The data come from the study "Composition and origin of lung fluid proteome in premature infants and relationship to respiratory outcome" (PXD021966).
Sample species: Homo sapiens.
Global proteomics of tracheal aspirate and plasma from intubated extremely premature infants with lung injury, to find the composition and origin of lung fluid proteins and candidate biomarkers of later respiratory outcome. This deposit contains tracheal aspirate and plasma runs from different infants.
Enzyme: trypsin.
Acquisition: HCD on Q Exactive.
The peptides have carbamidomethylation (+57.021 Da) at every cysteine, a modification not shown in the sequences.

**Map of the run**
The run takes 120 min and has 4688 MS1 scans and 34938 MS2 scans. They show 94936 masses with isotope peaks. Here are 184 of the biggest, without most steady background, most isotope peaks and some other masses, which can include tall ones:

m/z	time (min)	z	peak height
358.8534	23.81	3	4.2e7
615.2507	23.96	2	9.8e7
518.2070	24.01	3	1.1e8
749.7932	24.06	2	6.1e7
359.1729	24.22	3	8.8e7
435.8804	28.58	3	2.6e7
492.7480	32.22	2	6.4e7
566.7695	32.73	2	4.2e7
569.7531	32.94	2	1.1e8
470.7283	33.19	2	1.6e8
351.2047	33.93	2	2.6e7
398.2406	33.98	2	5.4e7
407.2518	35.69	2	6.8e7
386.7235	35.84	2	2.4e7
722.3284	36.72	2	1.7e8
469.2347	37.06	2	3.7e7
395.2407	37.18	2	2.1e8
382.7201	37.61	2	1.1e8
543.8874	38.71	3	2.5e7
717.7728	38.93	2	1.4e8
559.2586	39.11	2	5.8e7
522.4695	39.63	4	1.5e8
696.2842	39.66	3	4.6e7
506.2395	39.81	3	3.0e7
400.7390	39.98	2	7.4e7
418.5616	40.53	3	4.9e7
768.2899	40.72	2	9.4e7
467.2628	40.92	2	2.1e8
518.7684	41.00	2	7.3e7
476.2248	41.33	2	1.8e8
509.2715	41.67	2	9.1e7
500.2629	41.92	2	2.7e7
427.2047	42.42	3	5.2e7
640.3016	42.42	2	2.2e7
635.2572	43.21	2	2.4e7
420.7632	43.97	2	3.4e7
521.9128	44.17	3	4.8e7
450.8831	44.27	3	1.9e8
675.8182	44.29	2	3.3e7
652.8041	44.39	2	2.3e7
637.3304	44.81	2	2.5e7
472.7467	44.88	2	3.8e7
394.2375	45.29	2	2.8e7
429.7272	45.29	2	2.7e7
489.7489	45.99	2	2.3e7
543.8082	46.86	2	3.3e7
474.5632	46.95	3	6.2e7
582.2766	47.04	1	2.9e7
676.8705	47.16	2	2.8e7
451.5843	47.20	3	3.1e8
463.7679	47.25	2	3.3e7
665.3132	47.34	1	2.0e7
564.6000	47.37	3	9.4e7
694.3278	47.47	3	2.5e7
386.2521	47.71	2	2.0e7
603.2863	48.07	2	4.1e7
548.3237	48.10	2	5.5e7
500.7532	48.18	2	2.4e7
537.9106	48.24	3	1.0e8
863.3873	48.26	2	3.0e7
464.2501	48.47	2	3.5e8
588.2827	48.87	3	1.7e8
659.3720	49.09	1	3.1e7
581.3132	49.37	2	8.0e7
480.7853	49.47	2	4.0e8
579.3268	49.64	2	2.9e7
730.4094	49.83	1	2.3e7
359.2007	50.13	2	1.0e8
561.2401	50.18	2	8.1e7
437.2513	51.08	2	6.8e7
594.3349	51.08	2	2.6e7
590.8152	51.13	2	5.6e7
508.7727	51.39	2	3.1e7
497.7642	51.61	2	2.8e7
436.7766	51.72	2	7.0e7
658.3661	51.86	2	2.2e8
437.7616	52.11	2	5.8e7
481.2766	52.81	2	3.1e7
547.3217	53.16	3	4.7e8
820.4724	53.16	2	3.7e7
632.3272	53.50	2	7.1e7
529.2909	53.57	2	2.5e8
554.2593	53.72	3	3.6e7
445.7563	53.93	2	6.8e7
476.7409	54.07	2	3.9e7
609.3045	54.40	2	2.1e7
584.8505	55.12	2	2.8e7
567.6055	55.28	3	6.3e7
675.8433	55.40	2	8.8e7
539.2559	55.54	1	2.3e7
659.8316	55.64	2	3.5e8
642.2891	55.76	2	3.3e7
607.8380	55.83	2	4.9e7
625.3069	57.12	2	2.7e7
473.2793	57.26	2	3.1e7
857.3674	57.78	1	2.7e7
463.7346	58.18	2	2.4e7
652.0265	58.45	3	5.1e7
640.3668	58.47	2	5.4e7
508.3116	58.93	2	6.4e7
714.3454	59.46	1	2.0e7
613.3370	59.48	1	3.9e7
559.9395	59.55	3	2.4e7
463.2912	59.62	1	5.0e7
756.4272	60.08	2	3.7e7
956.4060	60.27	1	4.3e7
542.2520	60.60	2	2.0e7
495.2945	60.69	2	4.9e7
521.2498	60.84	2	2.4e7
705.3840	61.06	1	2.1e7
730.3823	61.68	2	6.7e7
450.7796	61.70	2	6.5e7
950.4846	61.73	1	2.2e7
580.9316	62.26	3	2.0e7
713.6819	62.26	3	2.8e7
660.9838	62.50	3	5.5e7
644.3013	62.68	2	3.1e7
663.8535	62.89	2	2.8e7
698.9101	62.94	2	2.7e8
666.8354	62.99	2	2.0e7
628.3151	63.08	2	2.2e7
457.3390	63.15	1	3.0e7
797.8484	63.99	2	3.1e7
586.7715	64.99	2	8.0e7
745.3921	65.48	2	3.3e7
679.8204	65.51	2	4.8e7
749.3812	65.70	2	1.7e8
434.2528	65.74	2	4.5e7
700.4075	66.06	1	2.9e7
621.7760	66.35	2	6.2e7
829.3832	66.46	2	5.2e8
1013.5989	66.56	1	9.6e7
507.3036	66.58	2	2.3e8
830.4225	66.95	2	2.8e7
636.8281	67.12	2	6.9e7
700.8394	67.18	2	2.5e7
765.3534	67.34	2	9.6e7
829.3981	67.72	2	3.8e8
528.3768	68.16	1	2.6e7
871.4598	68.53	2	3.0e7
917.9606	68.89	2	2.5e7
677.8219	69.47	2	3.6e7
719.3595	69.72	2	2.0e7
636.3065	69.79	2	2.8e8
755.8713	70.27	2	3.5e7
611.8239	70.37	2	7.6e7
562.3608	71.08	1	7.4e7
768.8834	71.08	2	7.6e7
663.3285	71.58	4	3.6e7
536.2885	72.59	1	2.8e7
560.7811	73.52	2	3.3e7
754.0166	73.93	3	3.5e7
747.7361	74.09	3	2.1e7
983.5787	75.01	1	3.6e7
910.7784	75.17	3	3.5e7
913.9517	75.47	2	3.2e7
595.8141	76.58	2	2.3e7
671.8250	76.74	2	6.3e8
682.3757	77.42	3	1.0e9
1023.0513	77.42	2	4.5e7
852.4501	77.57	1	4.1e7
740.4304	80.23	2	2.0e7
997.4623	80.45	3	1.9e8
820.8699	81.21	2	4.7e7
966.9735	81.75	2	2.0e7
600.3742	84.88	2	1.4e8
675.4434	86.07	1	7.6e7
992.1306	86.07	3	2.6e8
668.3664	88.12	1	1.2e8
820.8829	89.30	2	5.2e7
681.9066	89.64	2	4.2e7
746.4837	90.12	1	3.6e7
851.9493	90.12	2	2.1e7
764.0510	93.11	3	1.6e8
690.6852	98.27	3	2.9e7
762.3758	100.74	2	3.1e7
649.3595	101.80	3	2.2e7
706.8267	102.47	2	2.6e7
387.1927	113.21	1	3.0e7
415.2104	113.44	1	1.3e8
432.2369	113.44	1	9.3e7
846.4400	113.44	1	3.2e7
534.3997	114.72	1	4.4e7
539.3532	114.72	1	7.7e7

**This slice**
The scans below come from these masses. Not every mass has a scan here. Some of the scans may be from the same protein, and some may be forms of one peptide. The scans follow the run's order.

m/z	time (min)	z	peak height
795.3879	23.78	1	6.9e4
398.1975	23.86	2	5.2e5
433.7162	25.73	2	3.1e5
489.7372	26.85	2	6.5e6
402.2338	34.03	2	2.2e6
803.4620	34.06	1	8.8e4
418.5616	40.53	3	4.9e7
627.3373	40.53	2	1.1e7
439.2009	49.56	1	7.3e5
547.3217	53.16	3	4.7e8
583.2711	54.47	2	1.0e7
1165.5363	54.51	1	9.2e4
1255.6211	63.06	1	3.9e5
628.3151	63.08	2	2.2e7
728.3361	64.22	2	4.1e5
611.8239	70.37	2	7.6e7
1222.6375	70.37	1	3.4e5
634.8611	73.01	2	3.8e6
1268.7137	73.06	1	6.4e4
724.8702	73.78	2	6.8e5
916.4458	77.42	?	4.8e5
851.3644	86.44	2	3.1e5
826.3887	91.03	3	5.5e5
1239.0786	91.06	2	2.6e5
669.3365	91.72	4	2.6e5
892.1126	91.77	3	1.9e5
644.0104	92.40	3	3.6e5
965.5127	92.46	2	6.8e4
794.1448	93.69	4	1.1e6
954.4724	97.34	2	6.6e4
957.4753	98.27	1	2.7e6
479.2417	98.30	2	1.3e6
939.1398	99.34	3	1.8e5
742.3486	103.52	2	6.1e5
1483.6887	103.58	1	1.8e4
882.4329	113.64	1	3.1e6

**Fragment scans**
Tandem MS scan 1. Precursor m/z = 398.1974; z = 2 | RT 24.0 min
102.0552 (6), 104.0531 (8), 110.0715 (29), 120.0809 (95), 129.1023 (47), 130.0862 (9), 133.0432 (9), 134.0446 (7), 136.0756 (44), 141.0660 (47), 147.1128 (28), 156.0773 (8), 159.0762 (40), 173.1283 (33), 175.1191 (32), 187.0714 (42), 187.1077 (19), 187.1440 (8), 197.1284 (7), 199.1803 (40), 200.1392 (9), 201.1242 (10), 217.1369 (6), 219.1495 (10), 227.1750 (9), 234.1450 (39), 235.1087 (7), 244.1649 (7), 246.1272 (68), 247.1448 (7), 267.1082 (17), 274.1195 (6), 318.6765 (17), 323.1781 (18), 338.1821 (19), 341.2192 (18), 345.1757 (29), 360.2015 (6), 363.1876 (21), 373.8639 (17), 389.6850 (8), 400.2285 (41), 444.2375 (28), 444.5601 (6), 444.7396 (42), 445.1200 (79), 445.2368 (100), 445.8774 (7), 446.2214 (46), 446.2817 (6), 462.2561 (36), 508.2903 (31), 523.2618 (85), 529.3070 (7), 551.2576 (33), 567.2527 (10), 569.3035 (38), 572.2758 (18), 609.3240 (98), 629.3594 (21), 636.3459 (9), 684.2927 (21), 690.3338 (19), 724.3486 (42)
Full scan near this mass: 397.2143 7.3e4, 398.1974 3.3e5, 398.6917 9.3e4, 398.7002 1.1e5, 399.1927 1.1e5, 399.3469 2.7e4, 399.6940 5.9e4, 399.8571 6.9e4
Call: ADFVESK
ID confidence: near certain, 99%
Alternative assignments: n/a
Explained peaks:
609.3240: y5
120.0809: imm. F
129.1023: y1-H2O
724.3486: y6
187.0714: b2
159.0762: a2
234.1450: y2
462.2561: y4
345.1757: y3-H2O
147.1128: y1
363.1876: y3
130.0862: y1-NH3
389.6850: precursor-NH3++
102.0552: imm. E

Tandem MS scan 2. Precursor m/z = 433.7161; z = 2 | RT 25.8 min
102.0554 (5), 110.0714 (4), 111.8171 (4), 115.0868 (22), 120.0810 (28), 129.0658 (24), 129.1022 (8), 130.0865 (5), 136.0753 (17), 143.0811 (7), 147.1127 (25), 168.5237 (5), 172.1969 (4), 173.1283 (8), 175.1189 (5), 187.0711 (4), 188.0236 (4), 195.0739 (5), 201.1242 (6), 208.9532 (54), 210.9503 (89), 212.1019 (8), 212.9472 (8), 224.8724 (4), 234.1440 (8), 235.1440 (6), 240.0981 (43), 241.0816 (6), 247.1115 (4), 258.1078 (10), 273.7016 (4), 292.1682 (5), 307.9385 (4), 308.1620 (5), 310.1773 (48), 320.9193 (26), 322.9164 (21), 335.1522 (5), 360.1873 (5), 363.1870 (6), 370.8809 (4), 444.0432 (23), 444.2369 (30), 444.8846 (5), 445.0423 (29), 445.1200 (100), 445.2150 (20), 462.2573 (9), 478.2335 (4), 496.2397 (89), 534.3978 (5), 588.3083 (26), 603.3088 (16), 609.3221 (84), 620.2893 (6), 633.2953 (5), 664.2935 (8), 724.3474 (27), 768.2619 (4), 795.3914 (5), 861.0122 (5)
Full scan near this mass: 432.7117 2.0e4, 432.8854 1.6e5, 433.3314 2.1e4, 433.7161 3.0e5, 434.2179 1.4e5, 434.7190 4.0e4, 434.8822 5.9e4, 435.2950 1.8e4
Compared with scan 1, this peptide measures about 71.04 Da heavier. Shared peaks include that scan's y1, y2, y3, y4, y5 and y6. Moved by the same mass: scan 1's b2 to 258.1078 (b3 here).
Call: AADFVESK
ID confidence: near certain, 99%
Alternative assignments: n/a
Explained peaks:
609.3221: y5
240.0981: b3-H2O
120.0810: imm. F
724.3474: y6
147.1127: y1
115.0868: a2
258.1078: b3
462.2573: y4
129.1022: y1-H2O
234.1440: y2
143.0811: b2
363.1870: y3
102.0554: imm. E
130.0865: y1-NH3
795.3914: y7

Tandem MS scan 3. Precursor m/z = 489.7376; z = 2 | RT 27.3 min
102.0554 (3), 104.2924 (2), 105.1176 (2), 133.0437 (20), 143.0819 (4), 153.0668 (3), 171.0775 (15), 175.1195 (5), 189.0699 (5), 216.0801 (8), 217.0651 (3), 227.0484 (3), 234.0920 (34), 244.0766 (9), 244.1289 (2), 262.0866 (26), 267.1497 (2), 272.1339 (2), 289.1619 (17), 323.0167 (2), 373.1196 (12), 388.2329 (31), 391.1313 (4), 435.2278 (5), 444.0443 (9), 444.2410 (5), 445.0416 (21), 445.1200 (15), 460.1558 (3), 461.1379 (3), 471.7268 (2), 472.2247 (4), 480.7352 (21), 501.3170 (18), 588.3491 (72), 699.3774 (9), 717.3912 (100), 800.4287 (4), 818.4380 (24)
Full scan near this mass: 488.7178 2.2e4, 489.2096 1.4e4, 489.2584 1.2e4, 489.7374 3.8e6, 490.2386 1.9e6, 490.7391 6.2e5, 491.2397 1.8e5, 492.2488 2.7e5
Call: CTESLVNR
ID confidence: near certain, 99%
Alternative assignments: n/a
Explained peaks:
717.3912: y6
588.3491: y5
234.0920: a2
388.2329: y3
262.0866: b2
818.4380: y7
480.7352: precursor-H2O++
133.0437: a1
501.3170: y4
289.1619: y2
373.1196: b3-H2O
244.0766: b2-H2O
699.3774: y6-H2O
175.1195: y1
800.4287: y7-H2O
391.1313: b3
460.1558: b4-H2O
102.0554: imm. E
272.1339: y2-NH3

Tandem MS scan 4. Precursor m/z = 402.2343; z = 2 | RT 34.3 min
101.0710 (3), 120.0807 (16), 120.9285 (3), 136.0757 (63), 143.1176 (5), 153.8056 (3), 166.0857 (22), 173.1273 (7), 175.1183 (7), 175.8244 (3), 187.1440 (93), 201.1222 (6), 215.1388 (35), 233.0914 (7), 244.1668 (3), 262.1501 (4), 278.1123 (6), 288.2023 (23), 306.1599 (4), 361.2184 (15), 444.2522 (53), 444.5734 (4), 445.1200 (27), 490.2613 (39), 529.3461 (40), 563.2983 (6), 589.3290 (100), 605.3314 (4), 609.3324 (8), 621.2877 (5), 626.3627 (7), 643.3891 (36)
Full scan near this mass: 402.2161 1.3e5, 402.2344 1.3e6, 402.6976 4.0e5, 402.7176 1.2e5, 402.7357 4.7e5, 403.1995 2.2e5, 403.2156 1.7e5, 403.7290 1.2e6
Call: TLVEVSR
ID confidence: near certain, 99%
Alternative assignments: n/a
Explained peaks:
589.3290: y5
187.1440: a2
490.2613: y4
215.1388: b2
361.2184: y3
175.1183: y1
262.1501: y2

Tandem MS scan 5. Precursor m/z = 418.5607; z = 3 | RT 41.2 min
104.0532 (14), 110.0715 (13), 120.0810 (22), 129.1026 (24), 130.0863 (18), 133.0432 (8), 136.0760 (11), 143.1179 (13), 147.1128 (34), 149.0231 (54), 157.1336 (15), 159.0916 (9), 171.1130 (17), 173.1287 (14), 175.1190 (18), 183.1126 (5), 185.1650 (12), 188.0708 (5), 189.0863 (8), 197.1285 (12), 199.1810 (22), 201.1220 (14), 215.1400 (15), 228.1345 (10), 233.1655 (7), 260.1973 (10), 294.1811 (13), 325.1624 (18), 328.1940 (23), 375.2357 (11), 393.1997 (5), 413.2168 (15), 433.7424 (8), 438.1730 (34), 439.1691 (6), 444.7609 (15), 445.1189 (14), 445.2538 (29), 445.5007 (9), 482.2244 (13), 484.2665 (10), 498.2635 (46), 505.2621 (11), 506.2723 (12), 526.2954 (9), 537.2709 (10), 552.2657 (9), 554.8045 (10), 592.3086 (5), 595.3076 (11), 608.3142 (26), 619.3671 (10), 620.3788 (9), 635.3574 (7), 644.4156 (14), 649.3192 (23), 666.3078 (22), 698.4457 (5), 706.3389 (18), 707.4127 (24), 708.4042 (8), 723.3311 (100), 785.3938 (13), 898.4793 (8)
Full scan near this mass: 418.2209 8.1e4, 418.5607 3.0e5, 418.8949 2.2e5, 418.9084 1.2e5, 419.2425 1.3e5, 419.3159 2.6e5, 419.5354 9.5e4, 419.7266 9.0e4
Call: LNQLCVLHEK
ID confidence: very likely, 90%
Alternative assignments: n/a
Explained peaks:
147.1128: y1
129.1026: y1-H2O
328.1940: a3
130.0863: y1-NH3
413.2168: y3
110.0715: imm. H
785.3938: y6
505.2621: y8-NH3++
228.1345: b2
526.2954: y4
898.4793: y7
133.0432: imm. C(cam)
393.1997: y6++

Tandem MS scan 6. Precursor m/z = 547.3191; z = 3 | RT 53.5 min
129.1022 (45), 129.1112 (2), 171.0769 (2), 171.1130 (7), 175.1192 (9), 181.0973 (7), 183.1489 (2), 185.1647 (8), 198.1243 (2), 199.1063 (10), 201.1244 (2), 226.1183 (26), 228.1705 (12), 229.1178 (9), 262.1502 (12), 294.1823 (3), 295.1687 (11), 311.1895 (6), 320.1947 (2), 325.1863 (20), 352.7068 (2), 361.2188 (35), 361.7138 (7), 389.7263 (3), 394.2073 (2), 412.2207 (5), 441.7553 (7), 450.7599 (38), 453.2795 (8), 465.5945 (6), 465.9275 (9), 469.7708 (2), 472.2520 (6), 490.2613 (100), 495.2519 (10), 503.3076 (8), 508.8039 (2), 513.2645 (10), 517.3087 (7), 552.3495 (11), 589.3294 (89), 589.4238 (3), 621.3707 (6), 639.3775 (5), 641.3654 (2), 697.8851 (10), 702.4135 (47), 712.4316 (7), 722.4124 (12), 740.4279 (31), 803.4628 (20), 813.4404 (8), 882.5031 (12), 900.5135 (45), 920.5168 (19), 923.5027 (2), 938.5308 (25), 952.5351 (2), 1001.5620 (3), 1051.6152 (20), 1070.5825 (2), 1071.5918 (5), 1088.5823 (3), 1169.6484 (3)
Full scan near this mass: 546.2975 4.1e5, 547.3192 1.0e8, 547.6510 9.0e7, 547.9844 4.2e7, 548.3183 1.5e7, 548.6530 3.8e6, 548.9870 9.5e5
Against scan 4, this peptide measures about 836.48 Da heavier. Shared peaks include that scan's y1, y2, y3, y4 and y5. Shifted by that mass: scan 4's b2 to 1051.6152 (b10 here).
Call: KVPQVSTPTLVEVSR
ID confidence: near certain, 99%
Alternative assignments: n/a
Explained peaks:
490.2613: y4
589.3294: y5
702.4135: y6
900.5135: y8
450.7599: y8++
361.2188: y3
740.4279: b7
226.1183: internal PQ
938.5308: b9
325.1863: internal VPQ
1051.6152: b10
803.4628: y7
920.5168: b9-H2O
262.1502: y2
722.4124: b7-H2O
882.5031: y8-H2O
228.1705: b2
295.1687: y5++
552.3495: b5
513.2645: internal PQVST
697.8851: y13-H2O++
199.1063: internal TP
175.1192: y1
229.1178: internal VE
453.2795: b4
712.4316: a7
441.7553: y8-H2O++
181.0973: internal TP-H2O
171.1130: internal TP-CO
361.7138: b7-H2O++
517.3087: b10-H2O++
621.3707: b6-H2O
472.2520: y4-H2O
311.1895: b6-H2O++
639.3775: b6
412.2207: internal PQVS
1169.6484: y11-H2O
1001.5620: y9
469.7708: b9++
201.1244: internal VE-CO
1070.5825: y10-H2O
198.1243: internal PQ-CO
320.1947: b6++

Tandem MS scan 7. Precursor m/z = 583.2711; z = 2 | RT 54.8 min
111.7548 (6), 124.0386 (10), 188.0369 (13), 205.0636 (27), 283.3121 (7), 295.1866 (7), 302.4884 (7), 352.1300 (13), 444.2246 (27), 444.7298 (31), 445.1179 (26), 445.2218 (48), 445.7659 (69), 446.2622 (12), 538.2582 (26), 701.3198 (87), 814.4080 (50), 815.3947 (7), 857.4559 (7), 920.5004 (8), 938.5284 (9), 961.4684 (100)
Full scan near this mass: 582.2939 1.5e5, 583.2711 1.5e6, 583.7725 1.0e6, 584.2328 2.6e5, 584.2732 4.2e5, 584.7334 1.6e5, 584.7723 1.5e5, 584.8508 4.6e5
Call: GM(+15.99)FLYEYAR
ID confidence: near certain, 99%
Alternative assignments: n/a
Explained peaks:
961.4684: y7
701.3198: y5
814.4080: y6
205.0636: b2
538.2582: y4
352.1300: b3

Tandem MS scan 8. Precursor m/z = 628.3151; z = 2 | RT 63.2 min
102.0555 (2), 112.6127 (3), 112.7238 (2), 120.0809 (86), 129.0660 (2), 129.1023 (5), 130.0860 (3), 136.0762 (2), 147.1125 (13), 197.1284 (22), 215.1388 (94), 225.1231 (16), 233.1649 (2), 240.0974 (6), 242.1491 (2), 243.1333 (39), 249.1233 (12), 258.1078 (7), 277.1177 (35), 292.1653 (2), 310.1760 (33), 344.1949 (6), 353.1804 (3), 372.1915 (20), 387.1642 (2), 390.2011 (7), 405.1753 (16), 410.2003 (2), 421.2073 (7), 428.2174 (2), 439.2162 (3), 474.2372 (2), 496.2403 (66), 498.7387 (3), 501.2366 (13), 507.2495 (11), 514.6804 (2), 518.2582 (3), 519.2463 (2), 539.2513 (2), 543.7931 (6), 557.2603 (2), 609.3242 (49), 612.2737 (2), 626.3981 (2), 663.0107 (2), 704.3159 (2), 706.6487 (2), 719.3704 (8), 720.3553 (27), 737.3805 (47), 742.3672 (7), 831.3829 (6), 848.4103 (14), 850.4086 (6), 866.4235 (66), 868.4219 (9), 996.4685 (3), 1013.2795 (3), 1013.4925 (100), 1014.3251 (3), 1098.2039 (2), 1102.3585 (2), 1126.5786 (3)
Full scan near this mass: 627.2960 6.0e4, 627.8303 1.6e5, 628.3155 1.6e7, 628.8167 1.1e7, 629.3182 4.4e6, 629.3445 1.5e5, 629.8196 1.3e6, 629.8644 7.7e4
Call: ELFEQLGEYK
ID confidence: near certain, 99%
Alternative assignments: n/a
Explained peaks:
1013.4925: y8
215.1388: a2
120.0809: imm. F
496.2403: y4
866.4235: y7
609.3242: y5
737.3805: y6
243.1333: b2
277.1177: internal FE
310.1760: y2
720.3553: y6-NH3
372.1915: b3-H2O
405.1753: internal FEQ
225.1231: b2-H2O
848.4103: y7-H2O
501.2366: b4-H2O
147.1125: y1
249.1233: internal FE-CO
507.2495: y8++
719.3704: y6-H2O
421.2073: y3-H2O
258.1078: internal EQ
390.2011: b3
240.0974: internal EQ-H2O
129.1023: y1-H2O
996.4685: y8-NH3
518.2582: internal LFEQ
498.7387: y8-NH3++
439.2162: y3
130.0860: y1-NH3
1126.5786: y9
387.1642: internal FEQ-H2O
102.0555: a1
242.1491: internal QL
136.0762: imm. Y
519.2463: b4
292.1653: y2-H2O

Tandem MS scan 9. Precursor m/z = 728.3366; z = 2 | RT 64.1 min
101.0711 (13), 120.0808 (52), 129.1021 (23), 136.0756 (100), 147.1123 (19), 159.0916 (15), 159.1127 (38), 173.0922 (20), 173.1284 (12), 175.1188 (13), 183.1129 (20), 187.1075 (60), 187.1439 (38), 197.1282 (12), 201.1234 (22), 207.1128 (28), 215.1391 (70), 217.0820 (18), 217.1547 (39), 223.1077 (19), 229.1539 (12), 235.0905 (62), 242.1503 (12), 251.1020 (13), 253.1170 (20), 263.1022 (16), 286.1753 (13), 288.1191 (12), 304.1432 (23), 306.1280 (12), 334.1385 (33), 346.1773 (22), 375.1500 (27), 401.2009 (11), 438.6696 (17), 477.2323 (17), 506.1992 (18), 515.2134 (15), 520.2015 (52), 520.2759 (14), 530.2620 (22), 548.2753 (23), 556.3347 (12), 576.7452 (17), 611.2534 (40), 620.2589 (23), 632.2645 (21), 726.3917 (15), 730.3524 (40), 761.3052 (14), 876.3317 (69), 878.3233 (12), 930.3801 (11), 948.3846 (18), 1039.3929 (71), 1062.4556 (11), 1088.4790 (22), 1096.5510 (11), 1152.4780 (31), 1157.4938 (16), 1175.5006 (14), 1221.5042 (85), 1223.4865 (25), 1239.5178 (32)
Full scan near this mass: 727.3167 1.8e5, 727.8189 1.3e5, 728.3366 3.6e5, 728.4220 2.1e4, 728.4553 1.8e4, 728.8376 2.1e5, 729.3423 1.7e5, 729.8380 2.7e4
Call: RM(+15.99)PCAEDYLSVV
ID confidence: near certain, 98%
Alternative assignments: n/a
Explained peaks:
136.0756: imm. Y
1221.5042: b10-H2O
1039.3929: b8
876.3317: b7
520.2015: b8++
611.2534: b10-H2O++
217.1547: y2
1239.5178: b10
1152.4780: b9
304.1432: b2
620.2589: b10++
1088.4790: b9-CH4SO
632.2645: b5
438.6696: b7++
576.7452: b9++
761.3052: b6
286.1753: y3-H2O

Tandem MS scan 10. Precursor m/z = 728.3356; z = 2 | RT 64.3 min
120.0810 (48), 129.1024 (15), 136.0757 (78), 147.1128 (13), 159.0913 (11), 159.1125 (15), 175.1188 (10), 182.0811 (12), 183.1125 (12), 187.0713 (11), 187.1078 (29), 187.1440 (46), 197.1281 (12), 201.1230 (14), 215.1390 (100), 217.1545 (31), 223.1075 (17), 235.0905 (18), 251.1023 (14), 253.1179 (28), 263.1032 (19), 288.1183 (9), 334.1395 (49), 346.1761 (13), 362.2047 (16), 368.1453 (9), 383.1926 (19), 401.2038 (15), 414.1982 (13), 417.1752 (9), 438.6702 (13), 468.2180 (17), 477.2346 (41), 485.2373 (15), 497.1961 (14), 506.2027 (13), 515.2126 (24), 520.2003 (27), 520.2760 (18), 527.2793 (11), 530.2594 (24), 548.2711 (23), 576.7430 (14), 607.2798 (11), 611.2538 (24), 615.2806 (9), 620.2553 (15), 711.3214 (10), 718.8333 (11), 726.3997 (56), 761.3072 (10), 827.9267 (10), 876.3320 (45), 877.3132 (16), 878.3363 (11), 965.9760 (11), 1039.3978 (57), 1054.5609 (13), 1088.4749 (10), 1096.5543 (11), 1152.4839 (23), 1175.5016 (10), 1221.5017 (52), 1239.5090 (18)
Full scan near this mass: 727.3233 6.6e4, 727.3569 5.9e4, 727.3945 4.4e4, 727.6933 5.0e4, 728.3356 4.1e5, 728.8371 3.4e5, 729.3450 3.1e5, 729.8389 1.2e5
The same precursor as scan 9 and at about the same time. Shared peaks include scan 9's b7++, b8, b8++, b9, b9++, b10, b10++ and y2.
Call: RM(+15.99)PCAEDYLSVV
ID confidence: very likely, 90%
Alternative assignments: RMP(+15.99)CAEDYLSVV [long shot, 10%]
Localization is not certain.
Explained peaks for the leading candidate:
136.0757: imm. Y
1039.3978: b8
1221.5017: b10-H2O
876.3320: b7
217.1545: y2
520.2003: b8++
611.2538: b10-H2O++
1152.4839: b9
1239.5090: b10
620.2553: b10++
576.7430: b9++
438.6702: b7++
1088.4749: b9-CH4SO
761.3072: b6

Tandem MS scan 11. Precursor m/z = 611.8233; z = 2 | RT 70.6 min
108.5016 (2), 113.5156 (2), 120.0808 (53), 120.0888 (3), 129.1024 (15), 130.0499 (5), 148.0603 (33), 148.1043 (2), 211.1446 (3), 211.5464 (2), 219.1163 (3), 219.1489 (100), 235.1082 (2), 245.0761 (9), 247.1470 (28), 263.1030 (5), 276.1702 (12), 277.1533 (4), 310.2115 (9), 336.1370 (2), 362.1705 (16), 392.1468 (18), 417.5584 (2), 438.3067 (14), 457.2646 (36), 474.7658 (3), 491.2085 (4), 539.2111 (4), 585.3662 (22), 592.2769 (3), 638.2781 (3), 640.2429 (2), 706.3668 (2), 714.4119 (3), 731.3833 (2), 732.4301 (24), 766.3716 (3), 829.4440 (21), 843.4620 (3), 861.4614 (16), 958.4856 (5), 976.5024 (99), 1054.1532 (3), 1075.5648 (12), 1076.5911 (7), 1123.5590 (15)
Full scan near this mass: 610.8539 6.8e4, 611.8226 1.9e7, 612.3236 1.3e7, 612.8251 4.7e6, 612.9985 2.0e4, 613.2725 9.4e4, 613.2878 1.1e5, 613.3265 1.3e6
Call: VFDEFKPLVE
ID confidence: near certain, 99%
Alternative assignments: n/a
Explained peaks:
219.1489: a2
976.5024: b8
120.0808: imm. F
457.2646: y4
148.0603: y1
247.1470: b2
732.4301: y6
585.3662: y5
362.1705: b3
861.4614: y7
1123.5590: y9
438.3067: internal KPLV
276.1702: internal FK
1075.5648: b9
245.0761: internal DE
310.2115: internal PLV
130.0499: y1-H2O
263.1030: internal FD
958.4856: b8-H2O
491.2085: b4
539.2111: internal FDEF
211.1446: internal PL
638.2781: b5
714.4119: y6-H2O
843.4620: y7-H2O
766.3716: b6
235.1082: internal FD-CO

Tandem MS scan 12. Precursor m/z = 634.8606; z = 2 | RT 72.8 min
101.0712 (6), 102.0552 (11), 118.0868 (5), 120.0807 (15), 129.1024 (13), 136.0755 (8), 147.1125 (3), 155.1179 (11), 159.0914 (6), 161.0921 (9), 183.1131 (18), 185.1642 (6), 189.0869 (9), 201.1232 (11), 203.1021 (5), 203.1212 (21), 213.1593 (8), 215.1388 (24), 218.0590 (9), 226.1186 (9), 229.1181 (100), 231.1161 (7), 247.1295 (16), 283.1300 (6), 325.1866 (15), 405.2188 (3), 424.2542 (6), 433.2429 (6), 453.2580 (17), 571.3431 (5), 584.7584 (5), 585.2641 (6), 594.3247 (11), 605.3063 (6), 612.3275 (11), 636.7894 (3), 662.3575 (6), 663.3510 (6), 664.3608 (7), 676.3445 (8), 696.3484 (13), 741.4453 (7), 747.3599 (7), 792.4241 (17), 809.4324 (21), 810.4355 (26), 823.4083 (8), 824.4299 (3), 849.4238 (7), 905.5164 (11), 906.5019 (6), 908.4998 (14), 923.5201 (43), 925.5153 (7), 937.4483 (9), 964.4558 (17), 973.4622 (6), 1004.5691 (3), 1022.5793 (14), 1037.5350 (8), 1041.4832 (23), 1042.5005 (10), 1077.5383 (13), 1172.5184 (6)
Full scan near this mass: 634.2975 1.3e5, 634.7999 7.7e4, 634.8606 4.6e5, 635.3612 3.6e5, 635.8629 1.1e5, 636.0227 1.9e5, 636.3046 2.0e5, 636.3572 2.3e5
Call: VPQVSTPTLVEV
ID confidence: near certain, 99%
Alternative assignments: n/a
Explained peaks:
229.1181: y2-H2O
923.5201: b9
810.4355: b8
792.4241: b8-H2O
247.1295: y2
325.1866: b3
1022.5793: b10
612.3275: b6
102.0552: imm. E
594.3247: b6-H2O
905.5164: b9-H2O
101.0712: imm. Q
906.5019: b9-NH3
424.2542: b4
118.0868: y1
1004.5691: b10-H2O

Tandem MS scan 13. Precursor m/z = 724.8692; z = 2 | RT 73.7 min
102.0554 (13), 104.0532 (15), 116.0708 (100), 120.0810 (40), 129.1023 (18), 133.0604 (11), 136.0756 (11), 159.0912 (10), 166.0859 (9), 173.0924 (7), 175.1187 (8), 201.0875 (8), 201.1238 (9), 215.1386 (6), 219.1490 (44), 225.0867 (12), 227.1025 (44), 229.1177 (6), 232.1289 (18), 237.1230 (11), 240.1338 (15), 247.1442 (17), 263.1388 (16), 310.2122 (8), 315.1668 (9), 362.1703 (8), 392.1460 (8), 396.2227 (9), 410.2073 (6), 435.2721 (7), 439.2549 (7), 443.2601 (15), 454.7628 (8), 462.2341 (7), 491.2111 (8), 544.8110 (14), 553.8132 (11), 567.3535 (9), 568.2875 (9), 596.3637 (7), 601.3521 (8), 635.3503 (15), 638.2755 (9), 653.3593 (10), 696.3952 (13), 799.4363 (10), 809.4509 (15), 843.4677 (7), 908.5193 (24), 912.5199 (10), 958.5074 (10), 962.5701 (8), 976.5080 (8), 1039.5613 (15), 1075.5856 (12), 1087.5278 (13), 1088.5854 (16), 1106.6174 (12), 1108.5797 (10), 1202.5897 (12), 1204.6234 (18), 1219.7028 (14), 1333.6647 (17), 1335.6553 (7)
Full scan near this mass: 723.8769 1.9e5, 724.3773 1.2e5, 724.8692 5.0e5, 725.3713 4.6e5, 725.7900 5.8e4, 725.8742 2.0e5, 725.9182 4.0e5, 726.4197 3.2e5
Relative to scan 11, this peptide measures about 226.09 Da heavier. Recurring here: scan 11's b2, b3, b4, b5, b8 and b9. Moved by the same mass: scan 11's y6 to 958.5074 (y8 here).
Call: VFDEFKPLVEEP
ID confidence: near certain, 99%
Alternative assignments: n/a
Explained peaks:
116.0708: y1
227.1025: y2-H2O
219.1490: a2
120.0810: imm. F
1204.6234: b10
247.1442: b2
1333.6647: b11
102.0554: imm. E
1202.5897: y10
1075.5856: b9
958.5074: y8
568.2875: y5-H2O
638.2755: b5
392.1460: internal FDE
362.1703: b3
310.2122: internal PLV
491.2111: b4
976.5080: b8
439.2549: internal PLVE

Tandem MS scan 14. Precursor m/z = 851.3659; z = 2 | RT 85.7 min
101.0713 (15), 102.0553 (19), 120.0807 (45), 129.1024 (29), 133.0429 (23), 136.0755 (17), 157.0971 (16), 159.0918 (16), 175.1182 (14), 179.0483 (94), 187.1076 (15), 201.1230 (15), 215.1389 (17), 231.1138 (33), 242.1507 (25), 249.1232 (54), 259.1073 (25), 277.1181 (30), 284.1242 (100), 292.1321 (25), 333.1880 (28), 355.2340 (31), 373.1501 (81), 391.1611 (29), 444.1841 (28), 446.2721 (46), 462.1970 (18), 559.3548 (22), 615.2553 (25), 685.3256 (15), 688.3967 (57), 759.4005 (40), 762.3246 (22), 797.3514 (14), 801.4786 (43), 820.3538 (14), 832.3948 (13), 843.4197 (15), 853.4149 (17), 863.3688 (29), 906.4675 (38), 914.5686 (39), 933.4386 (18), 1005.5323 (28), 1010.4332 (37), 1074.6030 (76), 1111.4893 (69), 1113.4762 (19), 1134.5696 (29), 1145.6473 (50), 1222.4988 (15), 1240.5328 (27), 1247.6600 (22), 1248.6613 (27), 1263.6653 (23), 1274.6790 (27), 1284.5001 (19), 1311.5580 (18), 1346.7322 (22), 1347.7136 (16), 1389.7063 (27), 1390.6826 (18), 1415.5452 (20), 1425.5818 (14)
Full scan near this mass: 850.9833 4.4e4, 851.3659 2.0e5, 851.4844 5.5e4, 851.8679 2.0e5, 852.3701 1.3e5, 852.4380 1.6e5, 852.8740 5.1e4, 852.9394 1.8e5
Call: EFNAETFTFHADIC
ID confidence: near certain, 99%
Alternative assignments: n/a
Explained peaks:
179.0483: y1
373.1501: b3-H2O
1111.4893: y9
249.1232: a2
120.0807: imm. F
1010.4332: y8
277.1181: b2
391.1611: b3
863.3688: y7
444.1841: b4-H2O
1240.5328: y10
615.2553: y5
292.1321: y2
259.1073: b2-H2O
133.0429: imm. C(cam)
762.3246: y6
102.0553: a1
1311.5580: y11
462.1970: b4

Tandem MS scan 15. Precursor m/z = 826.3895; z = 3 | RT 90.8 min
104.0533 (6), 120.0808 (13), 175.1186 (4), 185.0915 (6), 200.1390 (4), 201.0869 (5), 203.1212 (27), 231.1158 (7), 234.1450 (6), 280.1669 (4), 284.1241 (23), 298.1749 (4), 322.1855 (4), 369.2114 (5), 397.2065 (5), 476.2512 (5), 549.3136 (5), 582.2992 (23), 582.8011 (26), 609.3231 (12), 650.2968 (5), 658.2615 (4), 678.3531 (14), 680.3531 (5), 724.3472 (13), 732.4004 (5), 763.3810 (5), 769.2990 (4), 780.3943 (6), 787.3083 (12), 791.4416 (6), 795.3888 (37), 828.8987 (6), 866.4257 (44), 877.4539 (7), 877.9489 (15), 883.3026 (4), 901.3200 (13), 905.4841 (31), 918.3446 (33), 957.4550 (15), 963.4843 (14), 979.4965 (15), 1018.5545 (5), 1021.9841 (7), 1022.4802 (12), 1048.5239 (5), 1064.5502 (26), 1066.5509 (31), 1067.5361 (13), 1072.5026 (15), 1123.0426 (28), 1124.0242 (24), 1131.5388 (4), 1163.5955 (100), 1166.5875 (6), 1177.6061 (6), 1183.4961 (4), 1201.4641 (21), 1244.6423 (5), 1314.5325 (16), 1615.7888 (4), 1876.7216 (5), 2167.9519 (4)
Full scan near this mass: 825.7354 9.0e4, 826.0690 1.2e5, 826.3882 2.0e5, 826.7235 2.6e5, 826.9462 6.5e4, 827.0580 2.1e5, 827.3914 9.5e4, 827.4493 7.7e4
Against scan 2, the neutral mass is about 1610.73 Da heavier. The peaks in common include scan 2's y2, y5, y6 and y7.
Call: AEVENDEMPADLPSLAADFVESK
ID confidence: near certain, 99%
Alternative assignments: n/a
Explained peaks:
1163.5955: y11
866.4257: y8
795.3888: y7
918.3446: b8
1066.5509: y10
582.8011: y11++ iso1
284.1241: internal PAD
582.2992: y11++
1201.4641: b11
1314.5325: b12
979.4965: y9
724.3472: y6
901.3200: b8-NH3
120.0808: imm. F
787.3083: b7
609.3231: y5
234.1450: y2
185.0915: internal PS
104.0533: imm. M
780.3943: y15++
397.2065: internal PADL
369.2114: internal PSLA
201.0869: b2
1048.5239: y10-H2O
658.2615: b6
769.2990: b7-H2O
280.1669: internal LPS-H2O
298.1749: internal LPS

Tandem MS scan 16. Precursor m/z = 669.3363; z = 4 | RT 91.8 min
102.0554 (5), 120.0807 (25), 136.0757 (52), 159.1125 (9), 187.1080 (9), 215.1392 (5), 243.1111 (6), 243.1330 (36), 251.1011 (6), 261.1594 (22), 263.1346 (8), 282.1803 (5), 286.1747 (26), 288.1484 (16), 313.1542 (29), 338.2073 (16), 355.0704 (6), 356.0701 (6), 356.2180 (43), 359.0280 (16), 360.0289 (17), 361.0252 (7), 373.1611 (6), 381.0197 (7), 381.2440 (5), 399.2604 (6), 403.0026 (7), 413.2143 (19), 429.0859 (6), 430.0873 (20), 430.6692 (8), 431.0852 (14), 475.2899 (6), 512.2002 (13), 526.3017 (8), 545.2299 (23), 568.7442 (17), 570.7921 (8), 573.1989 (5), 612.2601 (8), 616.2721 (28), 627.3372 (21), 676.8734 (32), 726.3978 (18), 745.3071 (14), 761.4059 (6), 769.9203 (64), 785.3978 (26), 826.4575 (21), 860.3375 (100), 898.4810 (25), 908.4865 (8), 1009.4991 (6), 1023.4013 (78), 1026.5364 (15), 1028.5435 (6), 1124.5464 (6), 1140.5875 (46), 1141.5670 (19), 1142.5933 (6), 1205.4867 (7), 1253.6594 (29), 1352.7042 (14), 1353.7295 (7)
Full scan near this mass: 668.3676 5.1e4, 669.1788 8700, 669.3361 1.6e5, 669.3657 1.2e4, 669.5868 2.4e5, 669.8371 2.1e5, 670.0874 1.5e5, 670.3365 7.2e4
Relative to scan 5, the neutral mass is about 1420.66 Da heavier. Shared peaks include scan 5's y3, y4, y6 and y7.
Call: RMPCAEDYLSVVLNQLCVLHEK
ID confidence: near certain, 99%
Alternative assignments: n/a
Explained peaks:
860.3375: b7
1023.4013: b8
769.9203: y13++
136.0757: imm. Y
1140.5875: y9
676.8734: y11++
1253.6594: y10
616.2721: b5
785.3978: y6
286.1747: internal SVV
898.4810: y7
545.2299: b4
826.4575: y14++
627.3372: y10++
413.2143: y3
726.3978: y12++
568.7442: b9++
288.1484: b2
1026.5364: y8
745.3071: b6
512.2002: b8++
187.1080: internal SV
159.1125: internal SV-CO
430.6692: b7++
612.2601: b10++
526.3017: y4
570.7921: y9++
1205.4867: b10-H2O
373.1611: b6++
1009.4991: y8-NH3
399.2604: internal LSVV
761.4059: y13-NH3++
102.0554: imm. E
573.1989: internal PCAED

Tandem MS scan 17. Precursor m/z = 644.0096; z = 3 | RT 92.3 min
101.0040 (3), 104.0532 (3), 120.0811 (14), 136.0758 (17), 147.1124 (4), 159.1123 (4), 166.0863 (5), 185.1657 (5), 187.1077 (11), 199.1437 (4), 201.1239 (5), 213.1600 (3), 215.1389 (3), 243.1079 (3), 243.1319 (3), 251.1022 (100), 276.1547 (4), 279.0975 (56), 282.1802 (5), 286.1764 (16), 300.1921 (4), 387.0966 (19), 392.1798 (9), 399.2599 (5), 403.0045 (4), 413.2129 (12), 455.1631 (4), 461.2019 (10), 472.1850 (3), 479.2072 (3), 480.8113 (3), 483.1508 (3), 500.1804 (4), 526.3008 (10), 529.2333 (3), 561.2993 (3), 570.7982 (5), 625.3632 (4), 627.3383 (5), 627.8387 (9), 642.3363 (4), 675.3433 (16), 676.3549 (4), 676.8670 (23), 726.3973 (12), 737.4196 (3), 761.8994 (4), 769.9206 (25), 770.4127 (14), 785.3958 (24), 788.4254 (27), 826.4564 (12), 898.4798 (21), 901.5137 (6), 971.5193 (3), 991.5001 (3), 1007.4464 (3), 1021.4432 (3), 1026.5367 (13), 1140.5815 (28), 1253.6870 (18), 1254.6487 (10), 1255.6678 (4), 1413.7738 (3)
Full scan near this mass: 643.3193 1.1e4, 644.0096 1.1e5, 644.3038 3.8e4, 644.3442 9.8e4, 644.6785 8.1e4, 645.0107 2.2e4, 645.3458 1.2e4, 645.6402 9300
Compared with scan 5, the neutral mass is about 676.35 Da heavier. The peaks in common include scan 5's y1, y3, y4, y6 and y7.
Call: DYLSVVLNQLCVLHEK
ID confidence: near certain, 99%
Alternative assignments: n/a
Explained peaks:
251.1022: a2
279.0975: b2
1140.5815: y9
769.9206: y13++
785.3958: y6
676.8670: y11++
898.4798: y7
136.0758: imm. Y
286.1764: internal SVV
1026.5367: y8
726.3973: y12++
413.2129: y3
826.4564: y14++
187.1077: internal SV
526.3008: y4
461.2019: b4-H2O
392.1798: b3
399.2599: internal LSVV
282.1802: internal LSV-H2O
201.1239: internal LS
185.1657: internal VL-CO
570.7982: y9++
627.3383: y10++
276.1547: y2
300.1921: internal LSV
625.3632: y5
147.1124: y1
159.1123: internal SV-CO
199.1437: internal VV
479.2072: b4
213.1600: internal VL
243.1079: internal NQ

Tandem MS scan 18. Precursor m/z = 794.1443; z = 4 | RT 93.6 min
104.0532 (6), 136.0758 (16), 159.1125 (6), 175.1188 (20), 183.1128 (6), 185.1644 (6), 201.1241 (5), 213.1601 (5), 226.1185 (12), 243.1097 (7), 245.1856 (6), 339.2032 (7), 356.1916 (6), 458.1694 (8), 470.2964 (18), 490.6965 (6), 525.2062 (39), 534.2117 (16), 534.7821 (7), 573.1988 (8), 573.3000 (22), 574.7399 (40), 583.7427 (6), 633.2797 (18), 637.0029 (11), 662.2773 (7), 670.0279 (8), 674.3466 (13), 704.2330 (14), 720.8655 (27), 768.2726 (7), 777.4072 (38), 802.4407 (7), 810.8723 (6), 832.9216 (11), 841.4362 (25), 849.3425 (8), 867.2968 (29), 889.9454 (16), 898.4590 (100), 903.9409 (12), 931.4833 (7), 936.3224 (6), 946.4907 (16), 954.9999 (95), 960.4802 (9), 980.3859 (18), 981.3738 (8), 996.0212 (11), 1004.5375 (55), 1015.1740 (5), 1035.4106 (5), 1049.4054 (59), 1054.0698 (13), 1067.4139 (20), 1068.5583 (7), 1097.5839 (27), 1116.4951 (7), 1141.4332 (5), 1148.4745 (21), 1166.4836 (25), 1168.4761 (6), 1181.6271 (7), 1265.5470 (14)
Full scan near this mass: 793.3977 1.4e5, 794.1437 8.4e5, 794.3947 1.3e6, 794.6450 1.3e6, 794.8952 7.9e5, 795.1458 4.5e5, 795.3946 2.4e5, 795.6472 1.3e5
Call: MPCAEDYLSVVLNQLCVLHEKTPVSDR
ID confidence: toss-up, 60%
Alternative assignments: PMCAEDYLSVVLNQLCVLHEKTPVSDR [toss-up, 40%]
The order of two neighbouring residues is in doubt.
Explained peaks for the leading candidate:
898.4590: y15++
954.9999: y16++
1049.4054: b9-H2O
1004.5375: y17++
777.4072: y13++
867.2968: b7
1097.5839: y19++
720.8655: y12++
841.4362: y14++
1166.4836: b10
573.3000: y5
1148.4745: b10-H2O
175.1188: y1
1067.4139: b9
980.3859: b8
889.9454: y15-NH3++
136.0758: imm. Y
946.4907: y16-NH3++
704.2330: b6
1265.5470: b11
1054.0698: y18++
674.3466: y6
637.0029: y16+++
832.9216: y14-NH3++
996.0212: y17-NH3++
458.1694: internal PCAE
670.0279: y17+++
573.1988: internal PCAED
243.1097: internal NQ
1181.6271: y10
931.4833: y8
802.4407: y7
185.1644: internal VL-CO
356.1916: internal LNQ
104.0532: imm. M
183.1128: internal LS-H2O
213.1601: internal VL
201.1241: internal LS

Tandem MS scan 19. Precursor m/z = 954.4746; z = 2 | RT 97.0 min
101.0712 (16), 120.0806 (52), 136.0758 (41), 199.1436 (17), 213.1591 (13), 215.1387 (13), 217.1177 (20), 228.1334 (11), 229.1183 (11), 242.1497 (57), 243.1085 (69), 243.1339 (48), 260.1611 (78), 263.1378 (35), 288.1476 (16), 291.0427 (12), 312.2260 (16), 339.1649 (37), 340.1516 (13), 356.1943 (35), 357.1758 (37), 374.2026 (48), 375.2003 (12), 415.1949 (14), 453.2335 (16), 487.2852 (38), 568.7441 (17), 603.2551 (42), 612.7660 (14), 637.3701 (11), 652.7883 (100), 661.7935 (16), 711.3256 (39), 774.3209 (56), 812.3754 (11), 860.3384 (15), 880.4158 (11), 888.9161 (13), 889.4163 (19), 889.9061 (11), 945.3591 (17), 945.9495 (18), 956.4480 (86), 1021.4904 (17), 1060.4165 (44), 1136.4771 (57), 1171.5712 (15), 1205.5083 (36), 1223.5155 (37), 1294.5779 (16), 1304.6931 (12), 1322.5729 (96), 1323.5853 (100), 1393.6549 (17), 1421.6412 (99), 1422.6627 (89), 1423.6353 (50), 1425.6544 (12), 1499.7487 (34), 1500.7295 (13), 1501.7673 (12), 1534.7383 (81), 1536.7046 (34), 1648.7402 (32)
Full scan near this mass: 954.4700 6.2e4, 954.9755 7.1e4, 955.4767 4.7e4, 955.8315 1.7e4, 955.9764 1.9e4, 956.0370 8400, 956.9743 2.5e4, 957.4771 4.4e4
Relative to scan 16, this peptide measures about 766.38 Da lighter. Shared peaks include that scan's b2, b7 and b9++. Moved by the same mass: scan 16's y8 to 260.1611 (y2 here), y9 to 374.2026 (y3 here), y10 to 487.2852 (y4 here).
Call: RMPCAEDYLSVVLNQL
ID confidence: near certain, 99%
Alternative assignments: n/a
Explained peaks:
1323.5853: b11 iso1
652.7883: b11-H2O++
1421.6412: b12
1322.5729: b11
1534.7383: b13
260.1611: y2
243.1085: internal NQ
242.1497: y2-H2O
1136.4771: b9
243.1339: y2-NH3
374.2026: y3
603.2551: b10-H2O++
136.0758: imm. Y
711.3256: b12++
487.2852: y4
357.1758: y3-NH3
1223.5155: b10
1205.5083: b10-H2O
356.1943: y3-H2O
889.4163: b15++ iso1
945.9495: precursor-NH3++
199.1436: internal VV
1393.6549: a12
568.7441: b9++
1294.5779: a11
101.0712: imm. Q
661.7935: b11++
312.2260: internal VVL
288.1476: b2
860.3384: b7
888.9161: b15++
213.1591: internal VL
228.1334: internal LN
880.4158: b15-NH3++

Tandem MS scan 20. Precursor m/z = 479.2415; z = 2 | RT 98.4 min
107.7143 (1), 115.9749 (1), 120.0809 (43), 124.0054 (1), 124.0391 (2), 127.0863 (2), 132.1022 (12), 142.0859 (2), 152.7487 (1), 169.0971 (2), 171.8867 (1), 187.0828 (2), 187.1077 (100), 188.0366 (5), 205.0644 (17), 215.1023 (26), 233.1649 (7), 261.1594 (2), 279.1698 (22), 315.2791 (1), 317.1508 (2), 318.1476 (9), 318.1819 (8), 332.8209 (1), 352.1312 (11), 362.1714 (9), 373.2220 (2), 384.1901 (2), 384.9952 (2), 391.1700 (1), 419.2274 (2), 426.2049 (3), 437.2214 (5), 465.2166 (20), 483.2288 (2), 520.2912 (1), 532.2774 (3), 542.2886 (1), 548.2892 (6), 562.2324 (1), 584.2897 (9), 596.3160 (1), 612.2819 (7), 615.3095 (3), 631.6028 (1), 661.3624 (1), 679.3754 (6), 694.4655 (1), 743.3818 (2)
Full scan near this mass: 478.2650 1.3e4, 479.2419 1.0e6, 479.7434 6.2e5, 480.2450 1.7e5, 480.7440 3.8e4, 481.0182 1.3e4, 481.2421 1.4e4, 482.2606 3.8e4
Call: DVFLGM(+15.99)FL
ID confidence: near certain, 99%
Alternative assignments: n/a
Explained peaks:
187.1077: a2
120.0809: imm. F
215.1023: b2
279.1698: y2
465.2166: y4-H2O
205.0644: internal GM(+15.99)
132.1022: y1
352.1312: internal GM(+15.99)F
318.1476: internal LGM(+15.99)
362.1714: b3
318.1819: internal FLG
532.2774: b5
426.2049: y3
743.3818: y6
261.1594: y2-H2O
483.2288: y4
419.2274: y4-CH4SO
596.3160: y5

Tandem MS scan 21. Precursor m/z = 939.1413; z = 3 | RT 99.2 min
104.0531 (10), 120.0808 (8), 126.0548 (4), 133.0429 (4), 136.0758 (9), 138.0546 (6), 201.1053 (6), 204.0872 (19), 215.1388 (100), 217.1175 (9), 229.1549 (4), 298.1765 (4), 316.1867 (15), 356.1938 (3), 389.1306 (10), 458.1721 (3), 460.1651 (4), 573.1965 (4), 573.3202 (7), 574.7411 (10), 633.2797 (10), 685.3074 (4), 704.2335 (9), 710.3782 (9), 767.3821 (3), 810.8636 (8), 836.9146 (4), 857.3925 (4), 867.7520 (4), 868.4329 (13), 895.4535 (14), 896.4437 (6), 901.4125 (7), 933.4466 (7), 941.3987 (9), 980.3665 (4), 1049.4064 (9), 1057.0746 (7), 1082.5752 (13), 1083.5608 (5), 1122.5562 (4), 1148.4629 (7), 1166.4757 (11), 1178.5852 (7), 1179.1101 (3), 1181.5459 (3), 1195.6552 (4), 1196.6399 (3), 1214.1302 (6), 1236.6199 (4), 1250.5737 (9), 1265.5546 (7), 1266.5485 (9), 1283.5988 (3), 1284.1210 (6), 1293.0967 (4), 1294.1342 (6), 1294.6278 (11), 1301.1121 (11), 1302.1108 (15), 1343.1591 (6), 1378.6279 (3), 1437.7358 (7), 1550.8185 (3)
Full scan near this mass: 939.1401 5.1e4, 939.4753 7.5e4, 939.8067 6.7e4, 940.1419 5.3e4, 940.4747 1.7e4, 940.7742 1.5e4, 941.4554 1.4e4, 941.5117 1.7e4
Call: MPCAEDYLSVVLNQLCVLHEKTPV
ID confidence: very likely, 90%
Alternative assignments: n/a
Explained peaks:
215.1388: y2
316.1867: y3
1082.5752: y9
1294.6278: y22++ iso1
1166.4757: b10
1301.1121: b22++
104.0531: imm. M
389.1306: b3
136.0758: imm. Y
1266.5485: b11 iso1
704.2335: b6
710.3782: y6
1049.4064: b9-H2O
1250.5737: b21++
573.3202: y5
1178.5852: y20++
1148.4629: b10-H2O
1265.5546: b11
1437.7358: y12
933.4466: precursor-NH3+++
1214.1302: y21++
1294.1342: y22++
201.1053: a2
980.3665: b8
298.1765: y3-H2O
133.0429: imm. C(cam)
1195.6552: y10
460.1651: b4
573.1965: internal PCAED
1550.8185: y13
1378.6279: b12

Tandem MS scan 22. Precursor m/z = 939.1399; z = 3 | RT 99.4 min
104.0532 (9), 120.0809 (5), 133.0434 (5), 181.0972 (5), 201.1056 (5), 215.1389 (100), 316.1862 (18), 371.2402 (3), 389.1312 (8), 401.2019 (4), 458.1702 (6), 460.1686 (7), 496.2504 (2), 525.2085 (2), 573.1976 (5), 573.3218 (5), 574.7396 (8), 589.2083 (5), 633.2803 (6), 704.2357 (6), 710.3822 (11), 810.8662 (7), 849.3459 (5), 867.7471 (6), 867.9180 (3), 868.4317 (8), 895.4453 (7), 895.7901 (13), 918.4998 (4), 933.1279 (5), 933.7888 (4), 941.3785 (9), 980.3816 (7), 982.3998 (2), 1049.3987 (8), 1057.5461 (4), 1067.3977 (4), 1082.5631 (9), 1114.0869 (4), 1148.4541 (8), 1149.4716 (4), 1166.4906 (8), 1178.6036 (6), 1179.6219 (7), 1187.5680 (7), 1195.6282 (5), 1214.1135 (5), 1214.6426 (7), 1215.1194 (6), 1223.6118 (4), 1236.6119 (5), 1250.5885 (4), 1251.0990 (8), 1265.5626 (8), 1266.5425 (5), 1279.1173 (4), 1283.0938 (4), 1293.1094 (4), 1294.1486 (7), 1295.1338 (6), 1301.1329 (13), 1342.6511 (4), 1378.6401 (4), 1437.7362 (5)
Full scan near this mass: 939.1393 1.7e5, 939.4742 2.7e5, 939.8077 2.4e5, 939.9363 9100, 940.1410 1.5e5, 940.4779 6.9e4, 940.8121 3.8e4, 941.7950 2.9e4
Same precursor as scan 21 and at about the same time. The peaks in common include that scan's y3, y5, y6, y9, y12, y20++, y21++ and y22++.
Call: MPCAEDYLSVVLNQLCVLHEKTPV
ID confidence: near certain, 99%
Alternative assignments: n/a
Explained peaks:
215.1389: y2
316.1862: y3
1301.1329: b22++
710.3822: y6
1082.5631: y9
104.0532: imm. M
389.1312: b3
1166.4906: b10
1049.3987: b9-H2O
1265.5626: b11
1148.4541: b10-H2O
1251.0990: b21++ iso1
1294.1486: y22++
460.1686: b4
895.4453: y23+++
980.3816: b8
1178.6036: y20++
458.1702: internal PCAE
704.2357: b6
1437.7362: y12
1195.6282: y10
201.1056: a2
133.0434: imm. C(cam)
589.2083: b5
573.1976: internal PCAED
573.3218: y5
1214.1135: y21++
933.1279: precursor-H2O+++
1114.0869: y19++
918.4998: y16++
1067.3977: b9
1342.6511: y23++
1250.5885: b21++
1378.6401: b12
496.2504: internal HEKT

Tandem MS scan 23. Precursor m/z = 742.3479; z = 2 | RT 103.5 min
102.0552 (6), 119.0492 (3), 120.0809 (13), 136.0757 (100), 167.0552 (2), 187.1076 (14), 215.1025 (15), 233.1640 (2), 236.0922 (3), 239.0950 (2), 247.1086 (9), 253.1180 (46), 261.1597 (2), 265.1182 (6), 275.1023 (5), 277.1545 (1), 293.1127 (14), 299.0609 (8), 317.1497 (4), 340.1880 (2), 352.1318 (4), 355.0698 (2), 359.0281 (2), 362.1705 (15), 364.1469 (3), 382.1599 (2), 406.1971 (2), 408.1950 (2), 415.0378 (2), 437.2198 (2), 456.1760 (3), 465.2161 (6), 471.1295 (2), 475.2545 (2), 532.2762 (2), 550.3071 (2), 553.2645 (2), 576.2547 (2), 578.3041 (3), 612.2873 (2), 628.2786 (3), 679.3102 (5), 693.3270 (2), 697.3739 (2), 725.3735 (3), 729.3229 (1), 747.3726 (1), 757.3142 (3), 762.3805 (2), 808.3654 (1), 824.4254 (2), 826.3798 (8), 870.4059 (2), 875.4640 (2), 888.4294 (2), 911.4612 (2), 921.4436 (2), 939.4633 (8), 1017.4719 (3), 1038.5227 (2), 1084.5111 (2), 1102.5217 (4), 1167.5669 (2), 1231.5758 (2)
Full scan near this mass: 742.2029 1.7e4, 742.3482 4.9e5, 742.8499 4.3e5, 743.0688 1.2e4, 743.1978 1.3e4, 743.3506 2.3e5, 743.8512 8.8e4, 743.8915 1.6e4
Against scan 20, this peptide measures about 526.21 Da heavier. The peaks in common include that scan's b2, b3 and b5.
Call: DVFLGM(+15.99)FLYEYA
ID confidence: near certain, 99%
Alternative assignments: n/a
Explained peaks:
136.0757: imm. Y
253.1180: y2
362.1705: b3
215.1025: b2
187.1076: a2
293.1127: internal YE
120.0809: imm. F
939.4633: b8
826.3798: b7
465.2161: internal FLGM(+15.99)
265.1182: internal YE-CO
102.0552: imm. E
275.1023: internal YE-H2O
679.3102: b6
352.1318: internal GM(+15.99)F
1102.5217: b9
364.1469: y3-H2O
456.1760: internal YEY
1231.5758: b10
532.2762: b5
1167.5669: b10-CH4SO
406.1971: internal LYE
475.2545: b4
1084.5111: b9-H2O
875.4640: b8-CH4SO
553.2645: internal FLYE
1038.5227: b9-CH4SO
408.1950: internal M(+15.99)FL
261.1597: internal FL
233.1640: internal FL-CO
382.1599: y3
762.3805: b7-CH4SO
808.3654: b7-H2O
277.1545: internal LY

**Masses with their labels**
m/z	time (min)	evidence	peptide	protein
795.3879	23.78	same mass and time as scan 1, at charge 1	ADFVESK	ALB
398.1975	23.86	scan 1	ADFVESK	ALB
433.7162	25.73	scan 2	AADFVESK	ALB
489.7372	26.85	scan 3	CTESLVNR	ALB
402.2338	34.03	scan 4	TLVEVSR	ALB
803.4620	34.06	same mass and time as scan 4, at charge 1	TLVEVSR	ALB
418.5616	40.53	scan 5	LNQLCVLHEK	ALB
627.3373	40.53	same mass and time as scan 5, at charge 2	LNQLCVLHEK	ALB
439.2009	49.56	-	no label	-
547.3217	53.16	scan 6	KVPQVSTPTLVEVSR	ALB
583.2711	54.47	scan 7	GM(+15.99)FLYEYAR	ALB
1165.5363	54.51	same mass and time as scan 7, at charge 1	GM(+15.99)FLYEYAR	ALB
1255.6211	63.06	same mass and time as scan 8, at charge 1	ELFEQLGEYK	ALB
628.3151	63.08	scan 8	ELFEQLGEYK	ALB
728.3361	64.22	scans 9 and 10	RM(+15.99)PCAEDYLSVV	ALB
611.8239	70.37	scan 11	VFDEFKPLVE	ALB
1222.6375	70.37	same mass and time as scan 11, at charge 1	VFDEFKPLVE	ALB
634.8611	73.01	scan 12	VPQVSTPTLVEV	ALB
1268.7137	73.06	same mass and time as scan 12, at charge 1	VPQVSTPTLVEV	ALB
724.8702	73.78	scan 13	VFDEFKPLVEEP	ALB
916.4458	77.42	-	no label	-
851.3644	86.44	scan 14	EFNAETFTFHADIC	ALB
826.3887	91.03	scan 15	AEVENDEMPADLPSLAADFVESK	ALB
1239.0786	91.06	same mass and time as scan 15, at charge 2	AEVENDEMPADLPSLAADFVESK	ALB
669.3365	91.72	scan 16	RMPCAEDYLSVVLNQLCVLHEK	ALB
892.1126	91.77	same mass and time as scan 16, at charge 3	RMPCAEDYLSVVLNQLCVLHEK	ALB
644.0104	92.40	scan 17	DYLSVVLNQLCVLHEK	ALB
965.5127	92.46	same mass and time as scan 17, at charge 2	DYLSVVLNQLCVLHEK	ALB
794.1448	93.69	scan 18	MPCAEDYLSVVLNQLCVLHEKTPVSDR (uncertain)	ALB, if the peptide is right
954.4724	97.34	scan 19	RMPCAEDYLSVVLNQL	ALB
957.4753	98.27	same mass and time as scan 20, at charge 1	DVFLGM(+15.99)FL	ALB
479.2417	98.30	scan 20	DVFLGM(+15.99)FL	ALB
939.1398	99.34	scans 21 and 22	MPCAEDYLSVVLNQLCVLHEKTPV	ALB
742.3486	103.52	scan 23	DVFLGM(+15.99)FLYEYA	ALB
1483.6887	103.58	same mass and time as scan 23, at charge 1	DVFLGM(+15.99)FLYEYA	ALB
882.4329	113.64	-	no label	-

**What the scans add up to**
- Scans 1, 2, 3, 4, 5, 6, 7, 8, 9, 10, 11, 12, 13, 14, 15, 16, 17, 19, 20, 21, 22 and 23: 20 peptides of Albumin (ALB, P02768). These scans cover residues 315-337, 348-360, 397-408, 417-426, 438-452, 469-493, 501-508 and 525-538 of its 609 residues. Scan 18 may belong here too.